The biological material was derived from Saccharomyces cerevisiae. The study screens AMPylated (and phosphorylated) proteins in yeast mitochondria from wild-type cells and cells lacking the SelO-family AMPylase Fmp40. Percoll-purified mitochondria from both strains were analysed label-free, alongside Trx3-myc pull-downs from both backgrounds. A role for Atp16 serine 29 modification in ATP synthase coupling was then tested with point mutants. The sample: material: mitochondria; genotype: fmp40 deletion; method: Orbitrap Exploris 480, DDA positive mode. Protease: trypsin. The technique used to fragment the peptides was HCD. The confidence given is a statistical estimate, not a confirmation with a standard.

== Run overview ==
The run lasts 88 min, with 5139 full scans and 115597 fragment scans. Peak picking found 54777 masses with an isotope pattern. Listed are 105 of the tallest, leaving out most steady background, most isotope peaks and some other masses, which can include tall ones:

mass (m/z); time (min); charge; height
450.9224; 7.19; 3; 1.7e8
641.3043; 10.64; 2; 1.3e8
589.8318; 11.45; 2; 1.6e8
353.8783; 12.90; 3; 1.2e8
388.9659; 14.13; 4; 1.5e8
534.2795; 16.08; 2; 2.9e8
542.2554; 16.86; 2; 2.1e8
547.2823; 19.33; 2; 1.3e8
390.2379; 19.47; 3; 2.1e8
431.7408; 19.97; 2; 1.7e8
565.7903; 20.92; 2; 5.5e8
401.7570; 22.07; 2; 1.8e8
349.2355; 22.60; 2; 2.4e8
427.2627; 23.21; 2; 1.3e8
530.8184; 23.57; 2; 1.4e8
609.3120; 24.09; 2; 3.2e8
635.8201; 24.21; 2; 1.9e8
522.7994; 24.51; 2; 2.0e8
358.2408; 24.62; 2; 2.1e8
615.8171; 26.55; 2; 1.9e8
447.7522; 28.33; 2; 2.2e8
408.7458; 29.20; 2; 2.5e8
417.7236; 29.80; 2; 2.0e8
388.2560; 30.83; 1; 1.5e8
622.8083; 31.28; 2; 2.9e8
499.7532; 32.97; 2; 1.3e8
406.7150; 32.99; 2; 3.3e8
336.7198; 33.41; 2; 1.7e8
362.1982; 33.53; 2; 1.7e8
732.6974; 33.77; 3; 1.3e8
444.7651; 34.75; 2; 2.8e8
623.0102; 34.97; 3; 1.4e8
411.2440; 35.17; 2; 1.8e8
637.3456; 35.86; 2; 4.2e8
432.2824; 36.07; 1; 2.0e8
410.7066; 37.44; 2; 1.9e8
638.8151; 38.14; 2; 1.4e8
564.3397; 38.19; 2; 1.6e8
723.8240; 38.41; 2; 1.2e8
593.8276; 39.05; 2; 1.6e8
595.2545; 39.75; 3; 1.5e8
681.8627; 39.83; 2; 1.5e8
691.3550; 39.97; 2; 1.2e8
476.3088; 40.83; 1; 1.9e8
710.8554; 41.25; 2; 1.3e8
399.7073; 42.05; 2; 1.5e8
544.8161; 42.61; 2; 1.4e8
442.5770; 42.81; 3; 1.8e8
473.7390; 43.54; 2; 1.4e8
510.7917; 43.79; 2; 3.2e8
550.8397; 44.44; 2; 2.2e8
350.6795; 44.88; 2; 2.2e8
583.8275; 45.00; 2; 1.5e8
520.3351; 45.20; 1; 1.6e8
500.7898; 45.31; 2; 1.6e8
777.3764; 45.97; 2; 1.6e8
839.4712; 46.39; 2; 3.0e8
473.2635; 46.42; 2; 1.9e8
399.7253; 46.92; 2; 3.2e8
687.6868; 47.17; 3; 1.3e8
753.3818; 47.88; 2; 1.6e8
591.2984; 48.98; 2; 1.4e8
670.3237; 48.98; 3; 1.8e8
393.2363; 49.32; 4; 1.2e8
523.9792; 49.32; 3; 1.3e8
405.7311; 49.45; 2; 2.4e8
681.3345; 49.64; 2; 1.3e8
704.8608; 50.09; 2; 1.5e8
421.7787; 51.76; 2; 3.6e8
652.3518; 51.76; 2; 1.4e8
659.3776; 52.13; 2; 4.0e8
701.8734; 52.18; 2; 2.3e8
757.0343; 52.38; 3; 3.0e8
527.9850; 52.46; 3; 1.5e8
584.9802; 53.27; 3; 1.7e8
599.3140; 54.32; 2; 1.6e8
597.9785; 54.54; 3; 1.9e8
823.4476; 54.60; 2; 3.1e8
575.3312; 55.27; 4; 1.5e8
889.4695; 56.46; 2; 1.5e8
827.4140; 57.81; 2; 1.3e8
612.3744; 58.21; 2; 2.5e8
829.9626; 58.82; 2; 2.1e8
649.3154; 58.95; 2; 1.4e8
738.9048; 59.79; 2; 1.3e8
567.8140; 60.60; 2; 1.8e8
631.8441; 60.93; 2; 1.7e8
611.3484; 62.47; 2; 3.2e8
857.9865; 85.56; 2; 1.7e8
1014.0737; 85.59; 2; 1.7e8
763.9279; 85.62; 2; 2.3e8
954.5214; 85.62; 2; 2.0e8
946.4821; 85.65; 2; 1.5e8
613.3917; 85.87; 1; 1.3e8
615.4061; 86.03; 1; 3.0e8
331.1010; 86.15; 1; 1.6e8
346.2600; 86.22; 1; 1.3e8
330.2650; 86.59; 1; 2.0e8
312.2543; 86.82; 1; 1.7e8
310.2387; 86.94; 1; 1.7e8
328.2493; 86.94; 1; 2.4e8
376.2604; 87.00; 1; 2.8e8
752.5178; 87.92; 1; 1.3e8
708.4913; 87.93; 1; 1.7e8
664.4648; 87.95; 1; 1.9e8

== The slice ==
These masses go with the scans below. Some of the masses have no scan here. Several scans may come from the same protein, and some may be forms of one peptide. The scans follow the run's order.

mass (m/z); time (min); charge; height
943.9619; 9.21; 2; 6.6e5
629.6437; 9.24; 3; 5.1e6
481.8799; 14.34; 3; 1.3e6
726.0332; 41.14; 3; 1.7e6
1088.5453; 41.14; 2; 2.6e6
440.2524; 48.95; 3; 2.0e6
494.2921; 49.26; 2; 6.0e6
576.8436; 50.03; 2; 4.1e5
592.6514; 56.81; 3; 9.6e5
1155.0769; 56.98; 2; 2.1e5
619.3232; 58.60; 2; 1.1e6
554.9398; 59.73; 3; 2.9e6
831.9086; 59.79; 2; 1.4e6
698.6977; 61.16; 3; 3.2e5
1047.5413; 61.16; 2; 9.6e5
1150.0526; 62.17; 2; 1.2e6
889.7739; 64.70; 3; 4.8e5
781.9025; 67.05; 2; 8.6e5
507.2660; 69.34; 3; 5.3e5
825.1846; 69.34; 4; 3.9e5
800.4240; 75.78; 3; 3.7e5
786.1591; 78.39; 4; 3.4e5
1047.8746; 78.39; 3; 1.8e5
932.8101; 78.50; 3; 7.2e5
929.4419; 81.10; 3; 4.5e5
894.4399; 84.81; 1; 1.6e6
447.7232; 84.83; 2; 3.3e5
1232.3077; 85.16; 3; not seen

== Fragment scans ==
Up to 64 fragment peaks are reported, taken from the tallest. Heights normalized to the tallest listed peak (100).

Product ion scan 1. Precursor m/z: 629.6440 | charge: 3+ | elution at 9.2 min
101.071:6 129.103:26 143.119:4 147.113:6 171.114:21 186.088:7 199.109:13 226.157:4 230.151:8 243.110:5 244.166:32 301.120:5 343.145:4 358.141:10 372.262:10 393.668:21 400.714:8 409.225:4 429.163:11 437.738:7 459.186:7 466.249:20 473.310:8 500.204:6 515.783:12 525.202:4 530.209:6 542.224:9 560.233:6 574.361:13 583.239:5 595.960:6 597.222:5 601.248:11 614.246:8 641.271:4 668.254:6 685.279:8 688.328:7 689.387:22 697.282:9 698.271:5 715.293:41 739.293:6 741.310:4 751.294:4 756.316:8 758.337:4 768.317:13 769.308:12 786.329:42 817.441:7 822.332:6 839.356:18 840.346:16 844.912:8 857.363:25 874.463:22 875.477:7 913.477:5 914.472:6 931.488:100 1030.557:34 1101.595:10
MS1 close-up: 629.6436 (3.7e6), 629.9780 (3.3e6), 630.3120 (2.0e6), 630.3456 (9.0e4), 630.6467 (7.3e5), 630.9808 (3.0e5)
Interpretation: TPTDDANAAVGGQDTTKPK [firm, 98%]
Source protein: Mitochondrial import inner membrane translocase subunit TIM23 (TIM23, P32897)
Peaks accounted for: 147.113 (y1+), 244.166 (y2+), 372.262 (y3+), 473.310 (y4+), 574.361 (y5+), 689.387 (y6+), 817.441 (y7+), 409.225 (y7++), 874.463 (y8+), 437.738 (y8++), 931.488 (y9+), 466.249 (y9++), 1030.557 (y10+), 515.783 (y10++), 1101.595 (y11+), 844.912 (y17++), 595.960 (y18+++), 199.109 (b2+), 530.209 (b5+), 601.248 (b6+), 715.293 (b7+), 786.329 (b8+), 857.363 (b9+), 129.103 (y1-H2O+), 226.157 (y2-H2O+), 400.714 (y7-NH3++), 913.477 (y9-H2O+), 583.239 (b6-H2O+), 697.282 (b7-H2O+), 698.271 (b7-NH3+), 768.317 (b8-H2O+), 769.308 (b8-NH3+), 839.356 (b9-H2O+), 840.346 (b9-NH3+), 171.114 (a2+), 758.337 (a8+), 186.088 (int. AN), 230.151 (int. TK), 243.110 (int. GGQ), 429.163 (int. PTDD), 500.204 (int. PTDDA), 614.246 (int. PTDDAN), 101.071 (Imm-Q)

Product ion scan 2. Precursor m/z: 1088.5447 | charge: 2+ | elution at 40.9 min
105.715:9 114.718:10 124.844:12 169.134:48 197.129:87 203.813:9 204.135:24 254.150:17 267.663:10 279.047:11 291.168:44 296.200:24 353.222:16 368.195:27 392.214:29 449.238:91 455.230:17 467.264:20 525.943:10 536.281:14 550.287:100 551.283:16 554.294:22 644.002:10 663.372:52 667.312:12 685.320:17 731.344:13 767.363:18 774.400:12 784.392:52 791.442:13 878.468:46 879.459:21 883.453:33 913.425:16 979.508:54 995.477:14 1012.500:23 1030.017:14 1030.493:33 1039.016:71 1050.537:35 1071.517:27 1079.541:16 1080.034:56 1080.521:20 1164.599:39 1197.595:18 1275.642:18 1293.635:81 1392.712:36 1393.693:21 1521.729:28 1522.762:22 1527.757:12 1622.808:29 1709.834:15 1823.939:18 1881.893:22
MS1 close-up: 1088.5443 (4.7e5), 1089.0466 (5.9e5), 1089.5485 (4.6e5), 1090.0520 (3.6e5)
Interpretation: VPVGNSTEVENATSQLTGTSGK [firm, 99%]
Source protein: Lipoyl synthase, mitochondrial (LIP5, P32875)
Peaks accounted for: 204.135 (y2+), 291.168 (y3+), 392.214 (y4+), 449.238 (y5+), 550.287 (y6+), 663.372 (y7+), 791.442 (y8+), 878.468 (y9+), 979.508 (y10+), 1050.537 (y11+), 1164.599 (y12+), 1293.635 (y13+), 1392.712 (y14+), 1521.729 (y15+), 1622.808 (y16+), 1709.834 (y17+), 1039.016 (y21++), 197.129 (b2+), 296.200 (b3+), 353.222 (b4+), 467.264 (b5+), 554.294 (b6+), 784.392 (b8+), 883.453 (b9+), 1012.500 (b10+), 1197.595 (b12+), 774.400 (y8-NH3+), 1275.642 (y13-H2O+), 1030.017 (y21-H2O++), 1030.493 (y21-NH3++), 536.281 (b6-H2O+), 767.363 (b8-NH3+), 995.477 (b10-NH3+), 169.134 (a2+), 1079.541 (p-H2O++), 1080.034 (p-NH3++), 254.150 (int. PVG), 368.195 (int. PVGN), 455.230 (int. PVGNS)

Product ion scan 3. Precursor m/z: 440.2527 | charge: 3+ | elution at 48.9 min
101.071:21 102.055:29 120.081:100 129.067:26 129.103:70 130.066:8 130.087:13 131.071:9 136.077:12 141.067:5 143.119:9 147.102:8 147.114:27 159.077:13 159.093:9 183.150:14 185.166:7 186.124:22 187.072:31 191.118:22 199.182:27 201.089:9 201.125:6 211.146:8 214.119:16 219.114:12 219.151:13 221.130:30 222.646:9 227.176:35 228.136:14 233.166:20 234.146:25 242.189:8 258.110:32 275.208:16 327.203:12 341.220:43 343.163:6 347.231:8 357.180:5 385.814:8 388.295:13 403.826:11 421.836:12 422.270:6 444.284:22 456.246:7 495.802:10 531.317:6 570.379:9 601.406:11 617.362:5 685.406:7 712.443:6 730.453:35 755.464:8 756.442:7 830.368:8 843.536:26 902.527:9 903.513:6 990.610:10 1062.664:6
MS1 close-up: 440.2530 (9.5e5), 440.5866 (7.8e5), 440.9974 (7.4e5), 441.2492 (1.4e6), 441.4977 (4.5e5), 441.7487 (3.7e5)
Interpretation: AGEAFIENVLKK [firm, 99%]
Source protein: Lipoyl synthase, mitochondrial (LIP5, P32875)
Peaks accounted for: 147.114 (y1+), 275.208 (y2+), 388.295 (y3+), 601.406 (y5+), 730.453 (y6+), 843.536 (y7+), 422.270 (y7++), 990.610 (y8+), 495.802 (y8++), 531.317 (y9++), 129.067 (b2+), 258.110 (b3+), 129.103 (y1-H2O+), 130.087 (y1-NH3+), 712.443 (y6-H2O+), 101.071 (a2+), 327.203 (int. NVL), 343.163 (int. ENV), 357.180 (int. IEN), 456.246 (int. IENV), 102.055 (Imm-E), 120.081 (Imm-F)

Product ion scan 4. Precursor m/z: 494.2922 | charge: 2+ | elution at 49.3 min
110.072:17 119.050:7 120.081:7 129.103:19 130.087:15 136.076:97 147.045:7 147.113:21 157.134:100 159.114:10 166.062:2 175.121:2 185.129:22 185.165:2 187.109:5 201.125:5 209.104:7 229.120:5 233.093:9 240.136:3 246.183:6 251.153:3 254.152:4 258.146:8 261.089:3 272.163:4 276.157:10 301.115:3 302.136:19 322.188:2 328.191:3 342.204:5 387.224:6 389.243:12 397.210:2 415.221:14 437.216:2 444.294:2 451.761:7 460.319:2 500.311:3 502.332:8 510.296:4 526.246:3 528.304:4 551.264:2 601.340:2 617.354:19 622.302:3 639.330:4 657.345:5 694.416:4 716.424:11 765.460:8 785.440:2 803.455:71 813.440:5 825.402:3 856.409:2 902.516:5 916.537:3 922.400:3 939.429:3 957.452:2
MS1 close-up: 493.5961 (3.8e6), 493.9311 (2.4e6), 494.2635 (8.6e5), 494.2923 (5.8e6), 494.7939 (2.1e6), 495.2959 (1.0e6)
Interpretation: ALSVDLLEK [firm, 99%]
Source protein: Nuclear control of ATPase protein 2 (NCA2, Q12374)
Peaks accounted for: 147.113 (y1+), 276.157 (y2+), 389.243 (y3+), 617.354 (y5+), 716.424 (y6+), 803.455 (y7+), 916.537 (y8+), 185.129 (b2+), 272.163 (b3+), 129.103 (y1-H2O+), 130.087 (y1-NH3+), 258.146 (y2-H2O+), 785.440 (y7-H2O+), 254.152 (b3-H2O+), 694.416 (b7-H2O+), 157.134 (a2+), 159.114 (int. SV-CO), 187.109 (int. SV), 201.125 (int. LS), 229.120 (int. DL), 302.136 (int. SVD), 328.191 (int. VDL), 342.204 (int. DLL), 415.221 (int. LSVD)

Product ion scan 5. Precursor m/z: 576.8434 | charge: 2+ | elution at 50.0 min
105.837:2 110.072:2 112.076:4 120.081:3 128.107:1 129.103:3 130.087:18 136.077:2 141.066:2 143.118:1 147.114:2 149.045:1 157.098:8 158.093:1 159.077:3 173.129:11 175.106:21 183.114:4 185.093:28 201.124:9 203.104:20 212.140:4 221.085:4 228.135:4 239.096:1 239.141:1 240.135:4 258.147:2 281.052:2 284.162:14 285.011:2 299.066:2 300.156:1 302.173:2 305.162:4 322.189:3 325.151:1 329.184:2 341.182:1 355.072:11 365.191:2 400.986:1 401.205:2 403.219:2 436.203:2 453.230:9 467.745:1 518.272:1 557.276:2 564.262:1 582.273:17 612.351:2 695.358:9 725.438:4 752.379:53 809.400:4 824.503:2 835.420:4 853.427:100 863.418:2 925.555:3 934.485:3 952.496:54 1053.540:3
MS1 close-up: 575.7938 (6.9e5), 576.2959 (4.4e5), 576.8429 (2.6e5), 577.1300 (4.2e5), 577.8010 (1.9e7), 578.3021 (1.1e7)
Interpretation: LNTVLNHITK [fair, 65%]
Source protein: Mitochondrial import inner membrane translocase subunit TIM23 (TIM23, P32897), if the peptide is right
Peaks accounted for: 147.114 (y1+), 612.351 (y5+), 725.438 (y6+), 824.503 (y7+), 925.555 (y8+), 228.135 (b2+), 329.184 (b3+), 129.103 (y1-H2O+), 130.087 (y1-NH3+), 110.072 (Imm-H)

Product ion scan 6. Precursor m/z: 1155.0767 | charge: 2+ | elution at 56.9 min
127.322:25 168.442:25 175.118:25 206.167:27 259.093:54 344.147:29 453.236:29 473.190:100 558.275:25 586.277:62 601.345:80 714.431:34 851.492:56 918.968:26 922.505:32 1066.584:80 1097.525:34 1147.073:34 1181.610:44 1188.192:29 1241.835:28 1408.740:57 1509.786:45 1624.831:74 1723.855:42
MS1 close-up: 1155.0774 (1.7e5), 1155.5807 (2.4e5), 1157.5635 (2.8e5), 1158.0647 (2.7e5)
Interpretation: DVEELVDTNLDSGAHINVVNR [firm, 99%]
Source protein: Nuclear control of ATPase protein 2 (NCA2, Q12374)
Peaks accounted for: 175.118 (y1+), 601.345 (y5+), 714.431 (y6+), 851.492 (y7+), 1066.584 (y10+), 1181.610 (y11+), 1408.740 (y13+), 1509.786 (y14+), 1624.831 (y15+), 344.147 (b3+), 473.190 (b4+), 586.277 (b5+), 259.093 (int. EE)

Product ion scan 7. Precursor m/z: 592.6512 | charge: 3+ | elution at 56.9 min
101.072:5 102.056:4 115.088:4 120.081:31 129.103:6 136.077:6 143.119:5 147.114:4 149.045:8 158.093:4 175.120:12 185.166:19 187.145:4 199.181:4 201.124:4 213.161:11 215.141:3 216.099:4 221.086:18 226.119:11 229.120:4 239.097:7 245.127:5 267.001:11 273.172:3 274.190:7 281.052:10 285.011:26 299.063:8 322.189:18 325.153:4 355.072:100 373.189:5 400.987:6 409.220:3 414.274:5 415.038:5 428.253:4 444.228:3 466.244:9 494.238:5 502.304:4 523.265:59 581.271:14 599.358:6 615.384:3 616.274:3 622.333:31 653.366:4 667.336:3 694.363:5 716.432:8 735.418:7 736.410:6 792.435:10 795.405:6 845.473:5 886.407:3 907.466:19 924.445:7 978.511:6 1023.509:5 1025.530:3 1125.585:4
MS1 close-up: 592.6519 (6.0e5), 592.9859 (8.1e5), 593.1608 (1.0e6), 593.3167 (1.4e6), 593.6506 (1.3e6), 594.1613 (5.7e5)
Interpretation: QKAPNTLVETLSGDFR [firm, 99%]
Source protein: Lipoyl synthase, mitochondrial (LIP5, P32875)
Peaks accounted for: 175.120 (y1+), 322.189 (y2+), 494.238 (y4+), 581.271 (y5+), 795.405 (y7+), 924.445 (y8+), 1023.509 (y9+), 158.093 (y1-NH3+), 622.333 (b6-H2O+), 735.418 (b7-H2O+), 101.072 (a1+), 428.253 (int. NTLV), 102.056 (Imm-E), 120.081 (Imm-F)

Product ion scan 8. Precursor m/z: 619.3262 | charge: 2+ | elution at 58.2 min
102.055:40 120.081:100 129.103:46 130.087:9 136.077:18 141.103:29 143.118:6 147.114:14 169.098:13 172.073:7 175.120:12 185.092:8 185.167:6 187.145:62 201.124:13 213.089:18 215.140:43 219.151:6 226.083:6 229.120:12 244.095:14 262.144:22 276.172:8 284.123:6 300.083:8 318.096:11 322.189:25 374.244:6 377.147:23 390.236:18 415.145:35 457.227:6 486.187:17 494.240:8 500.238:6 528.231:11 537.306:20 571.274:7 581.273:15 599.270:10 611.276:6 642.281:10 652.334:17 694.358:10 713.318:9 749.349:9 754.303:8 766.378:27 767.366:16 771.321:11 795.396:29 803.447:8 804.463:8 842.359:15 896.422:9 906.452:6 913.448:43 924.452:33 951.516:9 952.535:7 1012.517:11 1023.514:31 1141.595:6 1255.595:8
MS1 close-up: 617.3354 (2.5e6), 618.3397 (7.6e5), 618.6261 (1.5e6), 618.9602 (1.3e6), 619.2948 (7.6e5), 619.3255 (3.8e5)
Against scan 7, the neutral mass is about 538.29 Da lighter. Shared peaks include that scan's y1+, y2+, y4+, y5+, y7+, y8+ and y9+.
Interpretation: TLVETLSGDFR [firm, 99%]
Source protein: Lipoyl synthase, mitochondrial (LIP5, P32875)
Peaks accounted for: 175.120 (y1+), 322.189 (y2+), 494.240 (y4+), 581.273 (y5+), 694.358 (y6+), 795.396 (y7+), 924.452 (y8+), 1023.514 (y9+), 215.140 (b2+), 187.145 (a2+), 102.055 (Imm-E), 120.081 (Imm-F)

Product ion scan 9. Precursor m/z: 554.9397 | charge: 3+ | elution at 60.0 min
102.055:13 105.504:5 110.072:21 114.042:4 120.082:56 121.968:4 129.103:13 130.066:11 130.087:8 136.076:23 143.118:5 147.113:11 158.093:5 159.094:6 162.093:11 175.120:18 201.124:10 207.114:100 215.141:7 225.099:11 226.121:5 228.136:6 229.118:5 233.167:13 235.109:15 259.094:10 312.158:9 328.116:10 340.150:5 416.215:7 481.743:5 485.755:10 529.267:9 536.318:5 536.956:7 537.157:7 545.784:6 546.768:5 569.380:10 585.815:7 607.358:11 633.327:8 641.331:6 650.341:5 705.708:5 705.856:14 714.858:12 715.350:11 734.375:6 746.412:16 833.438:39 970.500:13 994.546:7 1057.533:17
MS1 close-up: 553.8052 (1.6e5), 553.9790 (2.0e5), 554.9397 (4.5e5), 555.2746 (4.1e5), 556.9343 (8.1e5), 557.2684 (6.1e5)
Interpretation: SFEEISHSLEESLR [firm, 99%]
Source protein: Nuclear control of ATPase protein 2 (NCA2, Q12374)
Peaks accounted for: 175.120 (y1+), 633.327 (y5+), 746.412 (y6+), 833.438 (y7+), 970.500 (y8+), 485.755 (y8++), 1057.533 (y9+), 529.267 (y9++), 585.815 (y10++), 650.341 (y11++), 714.858 (y12++), 235.109 (b2+), 158.093 (y1-NH3+), 641.331 (y11-H2O++), 705.856 (y12-H2O++), 207.114 (a2+), 201.124 (int. IS), 225.099 (int. SH), 259.094 (int. EE), 102.055 (Imm-E), 110.072 (Imm-H), 120.082 (Imm-F)

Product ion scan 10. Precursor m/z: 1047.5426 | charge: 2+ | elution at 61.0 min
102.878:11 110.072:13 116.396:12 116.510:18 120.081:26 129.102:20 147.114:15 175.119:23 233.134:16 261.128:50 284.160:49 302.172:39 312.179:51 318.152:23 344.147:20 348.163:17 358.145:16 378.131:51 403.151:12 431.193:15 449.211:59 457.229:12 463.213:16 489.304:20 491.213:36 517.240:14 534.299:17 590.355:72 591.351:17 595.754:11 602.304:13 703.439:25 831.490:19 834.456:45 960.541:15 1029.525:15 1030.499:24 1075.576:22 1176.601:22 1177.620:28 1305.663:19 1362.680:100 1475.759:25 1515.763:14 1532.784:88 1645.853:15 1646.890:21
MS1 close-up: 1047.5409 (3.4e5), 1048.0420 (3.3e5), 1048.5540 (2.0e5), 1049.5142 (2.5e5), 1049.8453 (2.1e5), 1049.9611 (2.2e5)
Interpretation: TSIM(+15.99)LGLGETDEQITQTLK [firm, 99%]
Source protein: Lipoyl synthase, mitochondrial (LIP5, P32875)
Peaks accounted for: 147.114 (y1+), 489.304 (y4+), 590.355 (y5+), 703.439 (y6+), 831.490 (y7+), 960.541 (y8+), 1075.576 (y9+), 1176.601 (y10+), 1305.663 (y11+), 1362.680 (y12+), 1475.759 (y13+), 1532.784 (y14+), 1645.853 (y15+), 302.172 (b3+), 449.211 (b4+), 129.102 (y1-H2O+), 1515.763 (y14-NH3+), 284.160 (b3-H2O+), 431.193 (b4-H2O+), 233.134 (int. IM(+15.99)-CO), 261.128 (int. IM(+15.99)), 318.152 (int. M(+15.99)LG), 348.163 (int. SIM(+15.99))

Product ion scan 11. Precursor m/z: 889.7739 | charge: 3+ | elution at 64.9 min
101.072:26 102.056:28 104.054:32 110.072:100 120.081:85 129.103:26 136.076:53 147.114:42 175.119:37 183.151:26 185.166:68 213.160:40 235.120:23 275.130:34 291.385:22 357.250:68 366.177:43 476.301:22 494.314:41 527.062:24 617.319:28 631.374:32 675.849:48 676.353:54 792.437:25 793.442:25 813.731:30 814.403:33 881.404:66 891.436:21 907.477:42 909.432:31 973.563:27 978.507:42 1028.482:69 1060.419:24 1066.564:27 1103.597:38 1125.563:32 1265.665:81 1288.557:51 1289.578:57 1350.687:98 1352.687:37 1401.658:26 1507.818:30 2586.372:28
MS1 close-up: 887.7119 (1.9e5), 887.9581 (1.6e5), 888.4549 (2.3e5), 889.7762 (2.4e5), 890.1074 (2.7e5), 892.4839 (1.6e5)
Interpretation: VEHGDLTEFMEIYETQLHHPIK via the M+1 peak [firm, 99%]
Source protein: Nuclear control of ATPase protein 2 (NCA2, Q12374)
Peaks accounted for: 147.114 (y1+), 357.250 (y3+), 494.314 (y4+), 631.374 (y5+), 973.563 (y8+), 1265.665 (y10+), 1507.818 (y12+), 366.177 (b3+), 881.404 (b8+), 1028.482 (b9+), 1288.557 (b11+), 1401.658 (b12+), 129.103 (y1-H2O+), 476.301 (y4-H2O+), 235.120 (int. HP), 101.072 (Imm-Q), 102.056 (Imm-E), 104.054 (Imm-M), 110.072 (Imm-H), 120.081 (Imm-F), 136.076 (Imm-Y)

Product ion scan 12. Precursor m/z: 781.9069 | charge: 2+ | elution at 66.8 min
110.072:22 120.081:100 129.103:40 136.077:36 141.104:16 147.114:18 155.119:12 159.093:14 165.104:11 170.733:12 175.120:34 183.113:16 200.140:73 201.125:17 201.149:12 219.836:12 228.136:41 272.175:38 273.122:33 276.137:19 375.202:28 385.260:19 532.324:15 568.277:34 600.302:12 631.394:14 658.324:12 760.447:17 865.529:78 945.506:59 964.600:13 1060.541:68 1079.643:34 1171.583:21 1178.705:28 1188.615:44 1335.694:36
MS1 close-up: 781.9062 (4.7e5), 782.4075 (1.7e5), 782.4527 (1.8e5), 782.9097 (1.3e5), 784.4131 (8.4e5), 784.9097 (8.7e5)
Interpretation: NLFQDGQEVFLPR [firm, 99%]
Source protein: 5-formyltetrahydrofolate cyclo-ligase (FAU1, P40099)
Peaks accounted for: 175.120 (y1+), 272.175 (y2+), 385.260 (y3+), 532.324 (y4+), 631.394 (y5+), 760.447 (y6+), 945.506 (y8+), 1060.541 (y9+), 1188.615 (y10+), 1335.694 (y11+), 228.136 (b2+), 375.202 (b3+), 1171.583 (y10-NH3+), 200.140 (a2+), 276.137 (int. FQ), 120.081 (Imm-F)

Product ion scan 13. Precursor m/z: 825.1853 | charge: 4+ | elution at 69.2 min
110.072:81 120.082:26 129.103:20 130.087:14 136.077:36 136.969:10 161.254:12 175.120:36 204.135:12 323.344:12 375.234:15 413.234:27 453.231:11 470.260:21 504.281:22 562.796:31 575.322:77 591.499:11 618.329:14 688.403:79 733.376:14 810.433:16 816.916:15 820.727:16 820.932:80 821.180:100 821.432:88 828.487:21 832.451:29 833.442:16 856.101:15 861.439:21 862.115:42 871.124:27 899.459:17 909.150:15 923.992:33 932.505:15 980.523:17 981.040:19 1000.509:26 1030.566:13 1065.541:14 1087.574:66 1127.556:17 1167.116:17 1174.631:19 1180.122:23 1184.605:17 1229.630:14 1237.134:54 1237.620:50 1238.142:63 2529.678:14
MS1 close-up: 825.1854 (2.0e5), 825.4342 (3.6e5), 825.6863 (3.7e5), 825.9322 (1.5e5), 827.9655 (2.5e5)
Interpretation: RWGLGYVVLTTVDRDDLVDGGANHLAETVR [good, 90%]
Source protein: Lipoyl synthase, mitochondrial (LIP5, P32875)
Peaks accounted for: 175.120 (y1+), 375.234 (y3+), 504.281 (y4+), 575.322 (y5+), 688.403 (y6+), 413.234 (y7++), 470.260 (y8++), 562.796 (y11++), 1127.556 (y21++), 733.376 (b6+), 832.451 (b7+), 923.992 (b16++), 980.523 (b17++), 1087.574 (b19++), 1180.122 (b22++), 1237.134 (b23++), 820.932 (p-NH3++++), 110.072 (Imm-H), 136.077 (Imm-Y), 821.180 (p-NH3++++ isotope), 821.432 (p-NH3++++ 2nd isotope)

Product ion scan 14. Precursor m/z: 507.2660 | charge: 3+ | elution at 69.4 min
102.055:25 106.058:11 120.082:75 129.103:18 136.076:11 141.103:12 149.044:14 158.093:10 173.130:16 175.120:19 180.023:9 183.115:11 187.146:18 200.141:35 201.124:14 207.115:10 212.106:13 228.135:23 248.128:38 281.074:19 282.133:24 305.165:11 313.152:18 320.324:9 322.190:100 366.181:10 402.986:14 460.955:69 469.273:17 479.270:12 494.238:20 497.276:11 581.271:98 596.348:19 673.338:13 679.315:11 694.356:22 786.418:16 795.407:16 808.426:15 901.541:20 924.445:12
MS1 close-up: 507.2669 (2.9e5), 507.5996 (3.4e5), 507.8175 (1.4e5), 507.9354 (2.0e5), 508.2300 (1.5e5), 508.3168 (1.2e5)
Against scan 7, the neutral mass is about 256.16 Da lighter. Shared peaks include that scan's y1+, y2+, y4+, y5+, y7+ and y8+.
Interpretation: APNTLVETLSGDFR [firm, 99%]
Source protein: Lipoyl synthase, mitochondrial (LIP5, P32875)
Peaks accounted for: 175.120 (y1+), 322.190 (y2+), 494.238 (y4+), 581.271 (y5+), 694.356 (y6+), 795.407 (y7+), 924.445 (y8+), 497.276 (b5+), 596.348 (b6+), 158.093 (y1-NH3+), 305.165 (y2-NH3+), 282.133 (y5-H2O++), 366.181 (b4-H2O+), 808.426 (b8-H2O+), 141.103 (a2+), 173.130 (int. LS-CO), 183.115 (int. LS-H2O), 201.124 (int. LS), 212.106 (int. PN), 313.152 (int. PNT), 102.055 (Imm-E), 120.082 (Imm-F)

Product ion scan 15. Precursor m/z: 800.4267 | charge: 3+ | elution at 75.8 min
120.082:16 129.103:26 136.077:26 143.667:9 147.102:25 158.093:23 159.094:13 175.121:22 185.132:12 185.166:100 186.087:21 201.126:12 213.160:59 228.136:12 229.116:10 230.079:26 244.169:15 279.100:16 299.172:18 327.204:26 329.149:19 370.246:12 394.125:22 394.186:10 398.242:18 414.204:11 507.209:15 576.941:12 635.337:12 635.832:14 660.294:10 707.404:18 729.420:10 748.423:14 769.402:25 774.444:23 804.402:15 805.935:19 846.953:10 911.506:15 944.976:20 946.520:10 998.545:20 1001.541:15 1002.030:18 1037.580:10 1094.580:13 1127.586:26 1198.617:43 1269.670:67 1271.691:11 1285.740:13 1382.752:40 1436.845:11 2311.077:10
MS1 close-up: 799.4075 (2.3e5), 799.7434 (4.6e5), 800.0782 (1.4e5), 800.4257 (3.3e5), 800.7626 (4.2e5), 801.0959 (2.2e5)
Interpretation: VINALDYDIIAAESHTISQAVR [firm, 99%]
Source protein: 5-formyltetrahydrofolate cyclo-ligase (FAU1, P40099)
Peaks accounted for: 175.121 (y1+), 774.444 (y7+), 911.506 (y8+), 998.545 (y9+), 1127.586 (y10+), 1198.617 (y11+), 1269.670 (y12+), 635.337 (y12++), 1382.752 (y13+), 748.423 (y14++), 805.935 (y15++), 944.976 (y17++), 1001.541 (y18++), 213.160 (b2+), 327.204 (b3+), 398.242 (b4+), 158.093 (y1-NH3+), 804.402 (b15-H2O++), 185.166 (a2+), 370.246 (a4+), 186.087 (int. NA), 201.126 (int. IS), 228.136 (int. IN), 279.100 (int. DY), 299.172 (int. INA), 394.125 (int. DYD), 414.204 (int. NALD), 507.209 (int. LDYD), 136.077 (Imm-Y)

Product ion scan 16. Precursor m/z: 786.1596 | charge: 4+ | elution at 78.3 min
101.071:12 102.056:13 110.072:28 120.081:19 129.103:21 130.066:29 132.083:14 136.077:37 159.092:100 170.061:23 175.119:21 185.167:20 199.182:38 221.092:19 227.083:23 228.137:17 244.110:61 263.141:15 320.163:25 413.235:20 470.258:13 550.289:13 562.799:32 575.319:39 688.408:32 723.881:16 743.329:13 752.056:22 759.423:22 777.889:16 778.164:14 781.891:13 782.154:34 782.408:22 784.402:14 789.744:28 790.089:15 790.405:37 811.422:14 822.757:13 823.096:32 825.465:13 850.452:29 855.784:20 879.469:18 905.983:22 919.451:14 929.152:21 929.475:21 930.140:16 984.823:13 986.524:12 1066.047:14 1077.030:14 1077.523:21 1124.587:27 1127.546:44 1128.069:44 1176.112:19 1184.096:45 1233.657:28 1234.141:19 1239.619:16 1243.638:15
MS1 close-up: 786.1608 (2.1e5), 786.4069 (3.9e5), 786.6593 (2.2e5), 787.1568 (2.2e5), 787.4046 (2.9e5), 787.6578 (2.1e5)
Compared with scan 13, the neutral mass is about 156.10 Da lighter. Shared peaks include that scan's y1+, y5+, y6+, y7++, y8++, y11++ and y21++.
Interpretation: WGLGYVVLTTVDRDDLVDGGANHLAETVR [firm, 99%]
Source protein: Lipoyl synthase, mitochondrial (LIP5, P32875)
Peaks accounted for: 175.119 (y1+), 575.319 (y5+), 688.408 (y6+), 825.465 (y7+), 413.235 (y7++), 470.258 (y8++), 1124.587 (y11+), 562.799 (y11++), 1239.619 (y12+), 919.451 (y17++), 1077.030 (y20++), 1127.546 (y21++), 752.056 (y21+++), 1184.096 (y22++), 789.744 (y22+++), 1233.657 (y23++), 822.757 (y23+++), 855.784 (y24+++), 929.152 (y26+++), 244.110 (b2+), 781.891 (p-NH3++++), 221.092 (int. GY), 228.137 (int. GLG), 263.141 (int. YV), 320.163 (int. GYV), 102.056 (Imm-E), 110.072 (Imm-H), 136.077 (Imm-Y), 159.092 (Imm-W), 823.096 (y23+++ isotope), 1077.523 (y20++ isotope)

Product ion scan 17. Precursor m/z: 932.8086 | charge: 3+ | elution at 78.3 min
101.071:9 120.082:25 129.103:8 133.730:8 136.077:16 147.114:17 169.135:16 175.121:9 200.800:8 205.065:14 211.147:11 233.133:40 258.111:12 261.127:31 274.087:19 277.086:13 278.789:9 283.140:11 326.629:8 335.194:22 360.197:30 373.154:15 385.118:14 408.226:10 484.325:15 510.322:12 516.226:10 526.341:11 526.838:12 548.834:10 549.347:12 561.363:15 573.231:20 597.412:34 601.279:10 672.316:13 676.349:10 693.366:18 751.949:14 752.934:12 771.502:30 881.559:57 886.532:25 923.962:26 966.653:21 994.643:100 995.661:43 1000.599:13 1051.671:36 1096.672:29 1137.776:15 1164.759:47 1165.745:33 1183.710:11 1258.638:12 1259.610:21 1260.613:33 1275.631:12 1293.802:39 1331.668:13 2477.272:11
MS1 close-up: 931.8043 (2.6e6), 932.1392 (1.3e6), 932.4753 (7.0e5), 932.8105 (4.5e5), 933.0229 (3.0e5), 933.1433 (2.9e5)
Interpretation: M(+15.99)IVSFVVDNSDSTSNSPIDPILLSTK via the M+1 peak [fair, 65%]; M(+15.99)IVSFVVDN(+0.98)SDSTSNSPIDPILLSTK [speculative, 10%]; M(+15.99)IVSFVVDNSDSTSN(+0.98)SPIDPILLSTK [speculative, 10%]
A deamidated peptide is hard to tell from a heavier isotope of the unmodified one.
Source protein: Nuclear control of ATPase protein 2 (NCA2, Q12374)
Peaks accounted for (best match): 147.114 (y1+), 335.194 (y3+), 561.363 (y5+), 771.502 (y7+), 886.532 (y8+), 1096.672 (y10+), 548.834 (y10++), 1183.710 (y11+), 261.127 (b2+), 360.197 (b3+), 693.366 (b6+), 129.103 (y1-H2O+), 233.133 (a2+), 120.082 (Imm-F)

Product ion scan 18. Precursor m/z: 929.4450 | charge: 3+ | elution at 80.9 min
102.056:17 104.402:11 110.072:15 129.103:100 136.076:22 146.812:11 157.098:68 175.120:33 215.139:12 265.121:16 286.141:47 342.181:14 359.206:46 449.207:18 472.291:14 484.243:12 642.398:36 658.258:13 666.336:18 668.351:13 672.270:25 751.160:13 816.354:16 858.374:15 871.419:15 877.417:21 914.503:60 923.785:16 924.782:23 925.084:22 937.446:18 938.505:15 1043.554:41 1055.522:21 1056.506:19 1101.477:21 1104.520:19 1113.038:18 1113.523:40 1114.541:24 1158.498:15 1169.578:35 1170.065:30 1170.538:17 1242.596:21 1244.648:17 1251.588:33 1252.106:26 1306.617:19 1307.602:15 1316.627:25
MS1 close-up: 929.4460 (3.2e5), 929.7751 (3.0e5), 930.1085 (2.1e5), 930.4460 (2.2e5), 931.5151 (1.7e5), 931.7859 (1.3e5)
Interpretation: GVEYLDLEEEQLSSLEGSQGLIPSR and a calcium ion in place of two protons (+37.947 Da), position not fixed by the fragments [tentative, 40%]
Source protein: Mitochondrial import inner membrane translocase subunit TIM23 (TIM23, P32897), if the peptide is right
Peaks accounted for: 175.120 (y1+), 359.206 (y3+), 472.291 (y4+), 642.398 (y6+), 914.503 (y9+), 1043.554 (y10+), 1055.522 (y19++), 1113.038 (y20++), 1169.578 (y21++), 877.417 (y23+++), 157.098 (b2+), 286.141 (b3+), 449.207 (b4+), 342.181 (y3-NH3+), 1104.520 (y20-NH3++), 1242.596 (y22-NH3++), 1306.617 (y23-H2O++), 129.103 (a2+), 923.785 (p-NH3+++), 102.056 (Imm-E), 136.076 (Imm-Y)

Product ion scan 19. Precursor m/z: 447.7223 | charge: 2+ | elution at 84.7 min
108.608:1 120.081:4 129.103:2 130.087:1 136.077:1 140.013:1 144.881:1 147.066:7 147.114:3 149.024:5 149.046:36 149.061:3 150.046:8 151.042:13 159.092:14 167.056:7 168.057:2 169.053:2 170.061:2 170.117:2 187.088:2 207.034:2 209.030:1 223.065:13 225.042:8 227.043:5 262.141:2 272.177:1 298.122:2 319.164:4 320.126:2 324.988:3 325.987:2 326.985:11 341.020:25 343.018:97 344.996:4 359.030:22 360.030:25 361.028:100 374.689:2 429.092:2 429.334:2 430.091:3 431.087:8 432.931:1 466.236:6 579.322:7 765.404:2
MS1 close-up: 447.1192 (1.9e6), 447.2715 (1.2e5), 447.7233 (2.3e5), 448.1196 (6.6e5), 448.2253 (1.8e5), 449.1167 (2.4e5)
Interpretation: (+42.01)-SWLFGDK [good, 90%]
Source protein: Mitochondrial import inner membrane translocase subunit TIM23 (TIM23, P32897)
Peaks accounted for: 147.114 (y1+), 262.141 (y2+), 319.164 (y3+), 466.236 (y4+), 579.322 (y5+), 765.404 (y6+), 129.103 (y1-H2O+), 130.087 (y1-NH3+), 374.689 (y6-NH3++), 298.122 (b2-H2O+), 120.081 (Imm-F), 159.092 (Imm-W)

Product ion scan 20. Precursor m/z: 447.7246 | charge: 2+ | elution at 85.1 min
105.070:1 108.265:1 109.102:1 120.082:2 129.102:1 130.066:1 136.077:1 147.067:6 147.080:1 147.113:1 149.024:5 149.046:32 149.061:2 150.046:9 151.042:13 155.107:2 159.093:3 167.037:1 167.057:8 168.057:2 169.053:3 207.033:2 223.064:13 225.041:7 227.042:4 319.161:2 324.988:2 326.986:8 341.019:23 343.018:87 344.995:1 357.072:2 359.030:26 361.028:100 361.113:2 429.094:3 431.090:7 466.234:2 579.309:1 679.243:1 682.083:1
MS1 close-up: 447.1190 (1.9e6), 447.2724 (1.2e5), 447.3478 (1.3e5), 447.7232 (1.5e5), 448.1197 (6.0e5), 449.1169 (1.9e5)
Same precursor as scan 19 and at about the same time. Shared peaks include scan 19's y1+, y3+, y4+ and y5+.
Interpretation: (+42.01)-SWLFGDK [good, 90%]
Source protein: Mitochondrial import inner membrane translocase subunit TIM23 (TIM23, P32897)
Peaks accounted for: 147.113 (y1+), 319.161 (y3+), 466.234 (y4+), 579.309 (y5+), 129.102 (y1-H2O+), 120.082 (Imm-F), 159.093 (Imm-W)

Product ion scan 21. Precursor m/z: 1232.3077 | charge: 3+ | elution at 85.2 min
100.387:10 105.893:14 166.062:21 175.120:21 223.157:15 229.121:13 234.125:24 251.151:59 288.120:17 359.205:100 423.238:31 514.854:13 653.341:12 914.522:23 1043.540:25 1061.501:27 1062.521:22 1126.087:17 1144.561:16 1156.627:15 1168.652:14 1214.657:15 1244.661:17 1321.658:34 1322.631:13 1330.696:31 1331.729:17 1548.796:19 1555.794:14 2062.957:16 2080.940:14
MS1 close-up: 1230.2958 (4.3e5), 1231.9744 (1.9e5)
Interpretation: LHPLAGLDKGVEYLDLEEEQLSSLEGSQGLIPSR via the M+2 peak [speculative, 30%]; LHPLAGLDKGVEYLDLEEEQ(+0.98)LSSLEGSQGLIPSR via the M+1 peak [speculative, 30%]
A deamidated peptide is hard to tell from a heavier isotope of the unmodified one.
Source protein: Mitochondrial import inner membrane translocase subunit TIM23 (TIM23, P32897), if the peptide is right
Peaks accounted for (best match): 175.120 (y1+), 359.205 (y3+), 914.522 (y9+), 1043.540 (y10+), 1156.627 (y11+), 1330.696 (y13+), 251.151 (b2+), 223.157 (a2+), 229.121 (int. LD)

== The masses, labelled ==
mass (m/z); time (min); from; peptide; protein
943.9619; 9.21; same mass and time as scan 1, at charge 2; TPTDDANAAVGGQDTTKPK; TIM23
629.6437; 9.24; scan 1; TPTDDANAAVGGQDTTKPK; TIM23
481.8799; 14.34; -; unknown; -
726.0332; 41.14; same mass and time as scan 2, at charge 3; VPVGNSTEVENATSQLTGTSGK; LIP5
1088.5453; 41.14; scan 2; VPVGNSTEVENATSQLTGTSGK; LIP5
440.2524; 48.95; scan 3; AGEAFIENVLKK; LIP5
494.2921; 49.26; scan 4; ALSVDLLEK; NCA2
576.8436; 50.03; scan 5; LNTVLNHITK (uncertain); TIM23, if the peptide is right
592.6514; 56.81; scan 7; QKAPNTLVETLSGDFR; LIP5
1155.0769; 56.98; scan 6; DVEELVDTNLDSGAHINVVNR; NCA2
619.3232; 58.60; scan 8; TLVETLSGDFR; LIP5
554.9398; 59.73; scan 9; SFEEISHSLEESLR; NCA2
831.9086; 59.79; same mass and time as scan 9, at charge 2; SFEEISHSLEESLR; NCA2
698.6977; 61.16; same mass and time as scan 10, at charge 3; TSIM(+15.99)LGLGETDEQITQTLK; LIP5
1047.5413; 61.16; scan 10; TSIM(+15.99)LGLGETDEQITQTLK; LIP5
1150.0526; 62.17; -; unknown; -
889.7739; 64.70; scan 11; VEHGDLTEFMEIYETQLHHPIK via the M+1 peak; NCA2
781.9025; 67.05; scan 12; NLFQDGQEVFLPR; FAU1
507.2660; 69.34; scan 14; APNTLVETLSGDFR; LIP5
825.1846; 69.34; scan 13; RWGLGYVVLTTVDRDDLVDGGANHLAETVR; LIP5
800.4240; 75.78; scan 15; VINALDYDIIAAESHTISQAVR; FAU1
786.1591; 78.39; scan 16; WGLGYVVLTTVDRDDLVDGGANHLAETVR; LIP5
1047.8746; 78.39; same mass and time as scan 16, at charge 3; WGLGYVVLTTVDRDDLVDGGANHLAETVR; LIP5
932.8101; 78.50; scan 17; M(+15.99)IVSFVVDNSDSTSNSPIDPILLSTK via the M+1 peak (uncertain); NCA2
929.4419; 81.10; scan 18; GVEYLDLEEEQLSSLEGSQGLIPSR with a calcium ion in place of two protons (+37.947 Da) (unlocalised) (only a guess); TIM23, if the peptide is right
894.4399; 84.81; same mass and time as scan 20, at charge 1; (+42.01)-SWLFGDK; TIM23
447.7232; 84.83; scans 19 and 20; (+42.01)-SWLFGDK; TIM23
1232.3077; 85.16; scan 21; LHPLAGLDKGVEYLDLEEEQLSSLEGSQGLIPSR via the M+2 peak (only a guess); TIM23, if the peptide is right

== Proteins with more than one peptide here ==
- Scans 1, 19 and 20: 2 peptides of Mitochondrial import inner membrane translocase subunit TIM23 (TIM23, P32897). These scans cover residues 2-27 of its 222 residues. Scans 5, 18 and 21 may belong here too.
- Scans 2, 3, 7, 8, 10, 13, 14 and 16: 8 peptides of Lipoyl synthase, mitochondrial (LIP5, P32875). These scans cover residues 48-69, 213-242, 246-261, 320-338 and 399-410 of its 414 residues.
- Scans 4, 6, 9, 11 and 17: 5 peptides of Nuclear control of ATPase protein 2 (NCA2, Q12374). These scans cover residues 10-23, 184-192, 403-450 and 585-605 of its 616 residues.
- Scans 12 and 15: 2 peptides of 5-formyltetrahydrofolate cyclo-ligase (FAU1, P40099). These scans cover residues 14-35 and 65-77 of its 211 residues.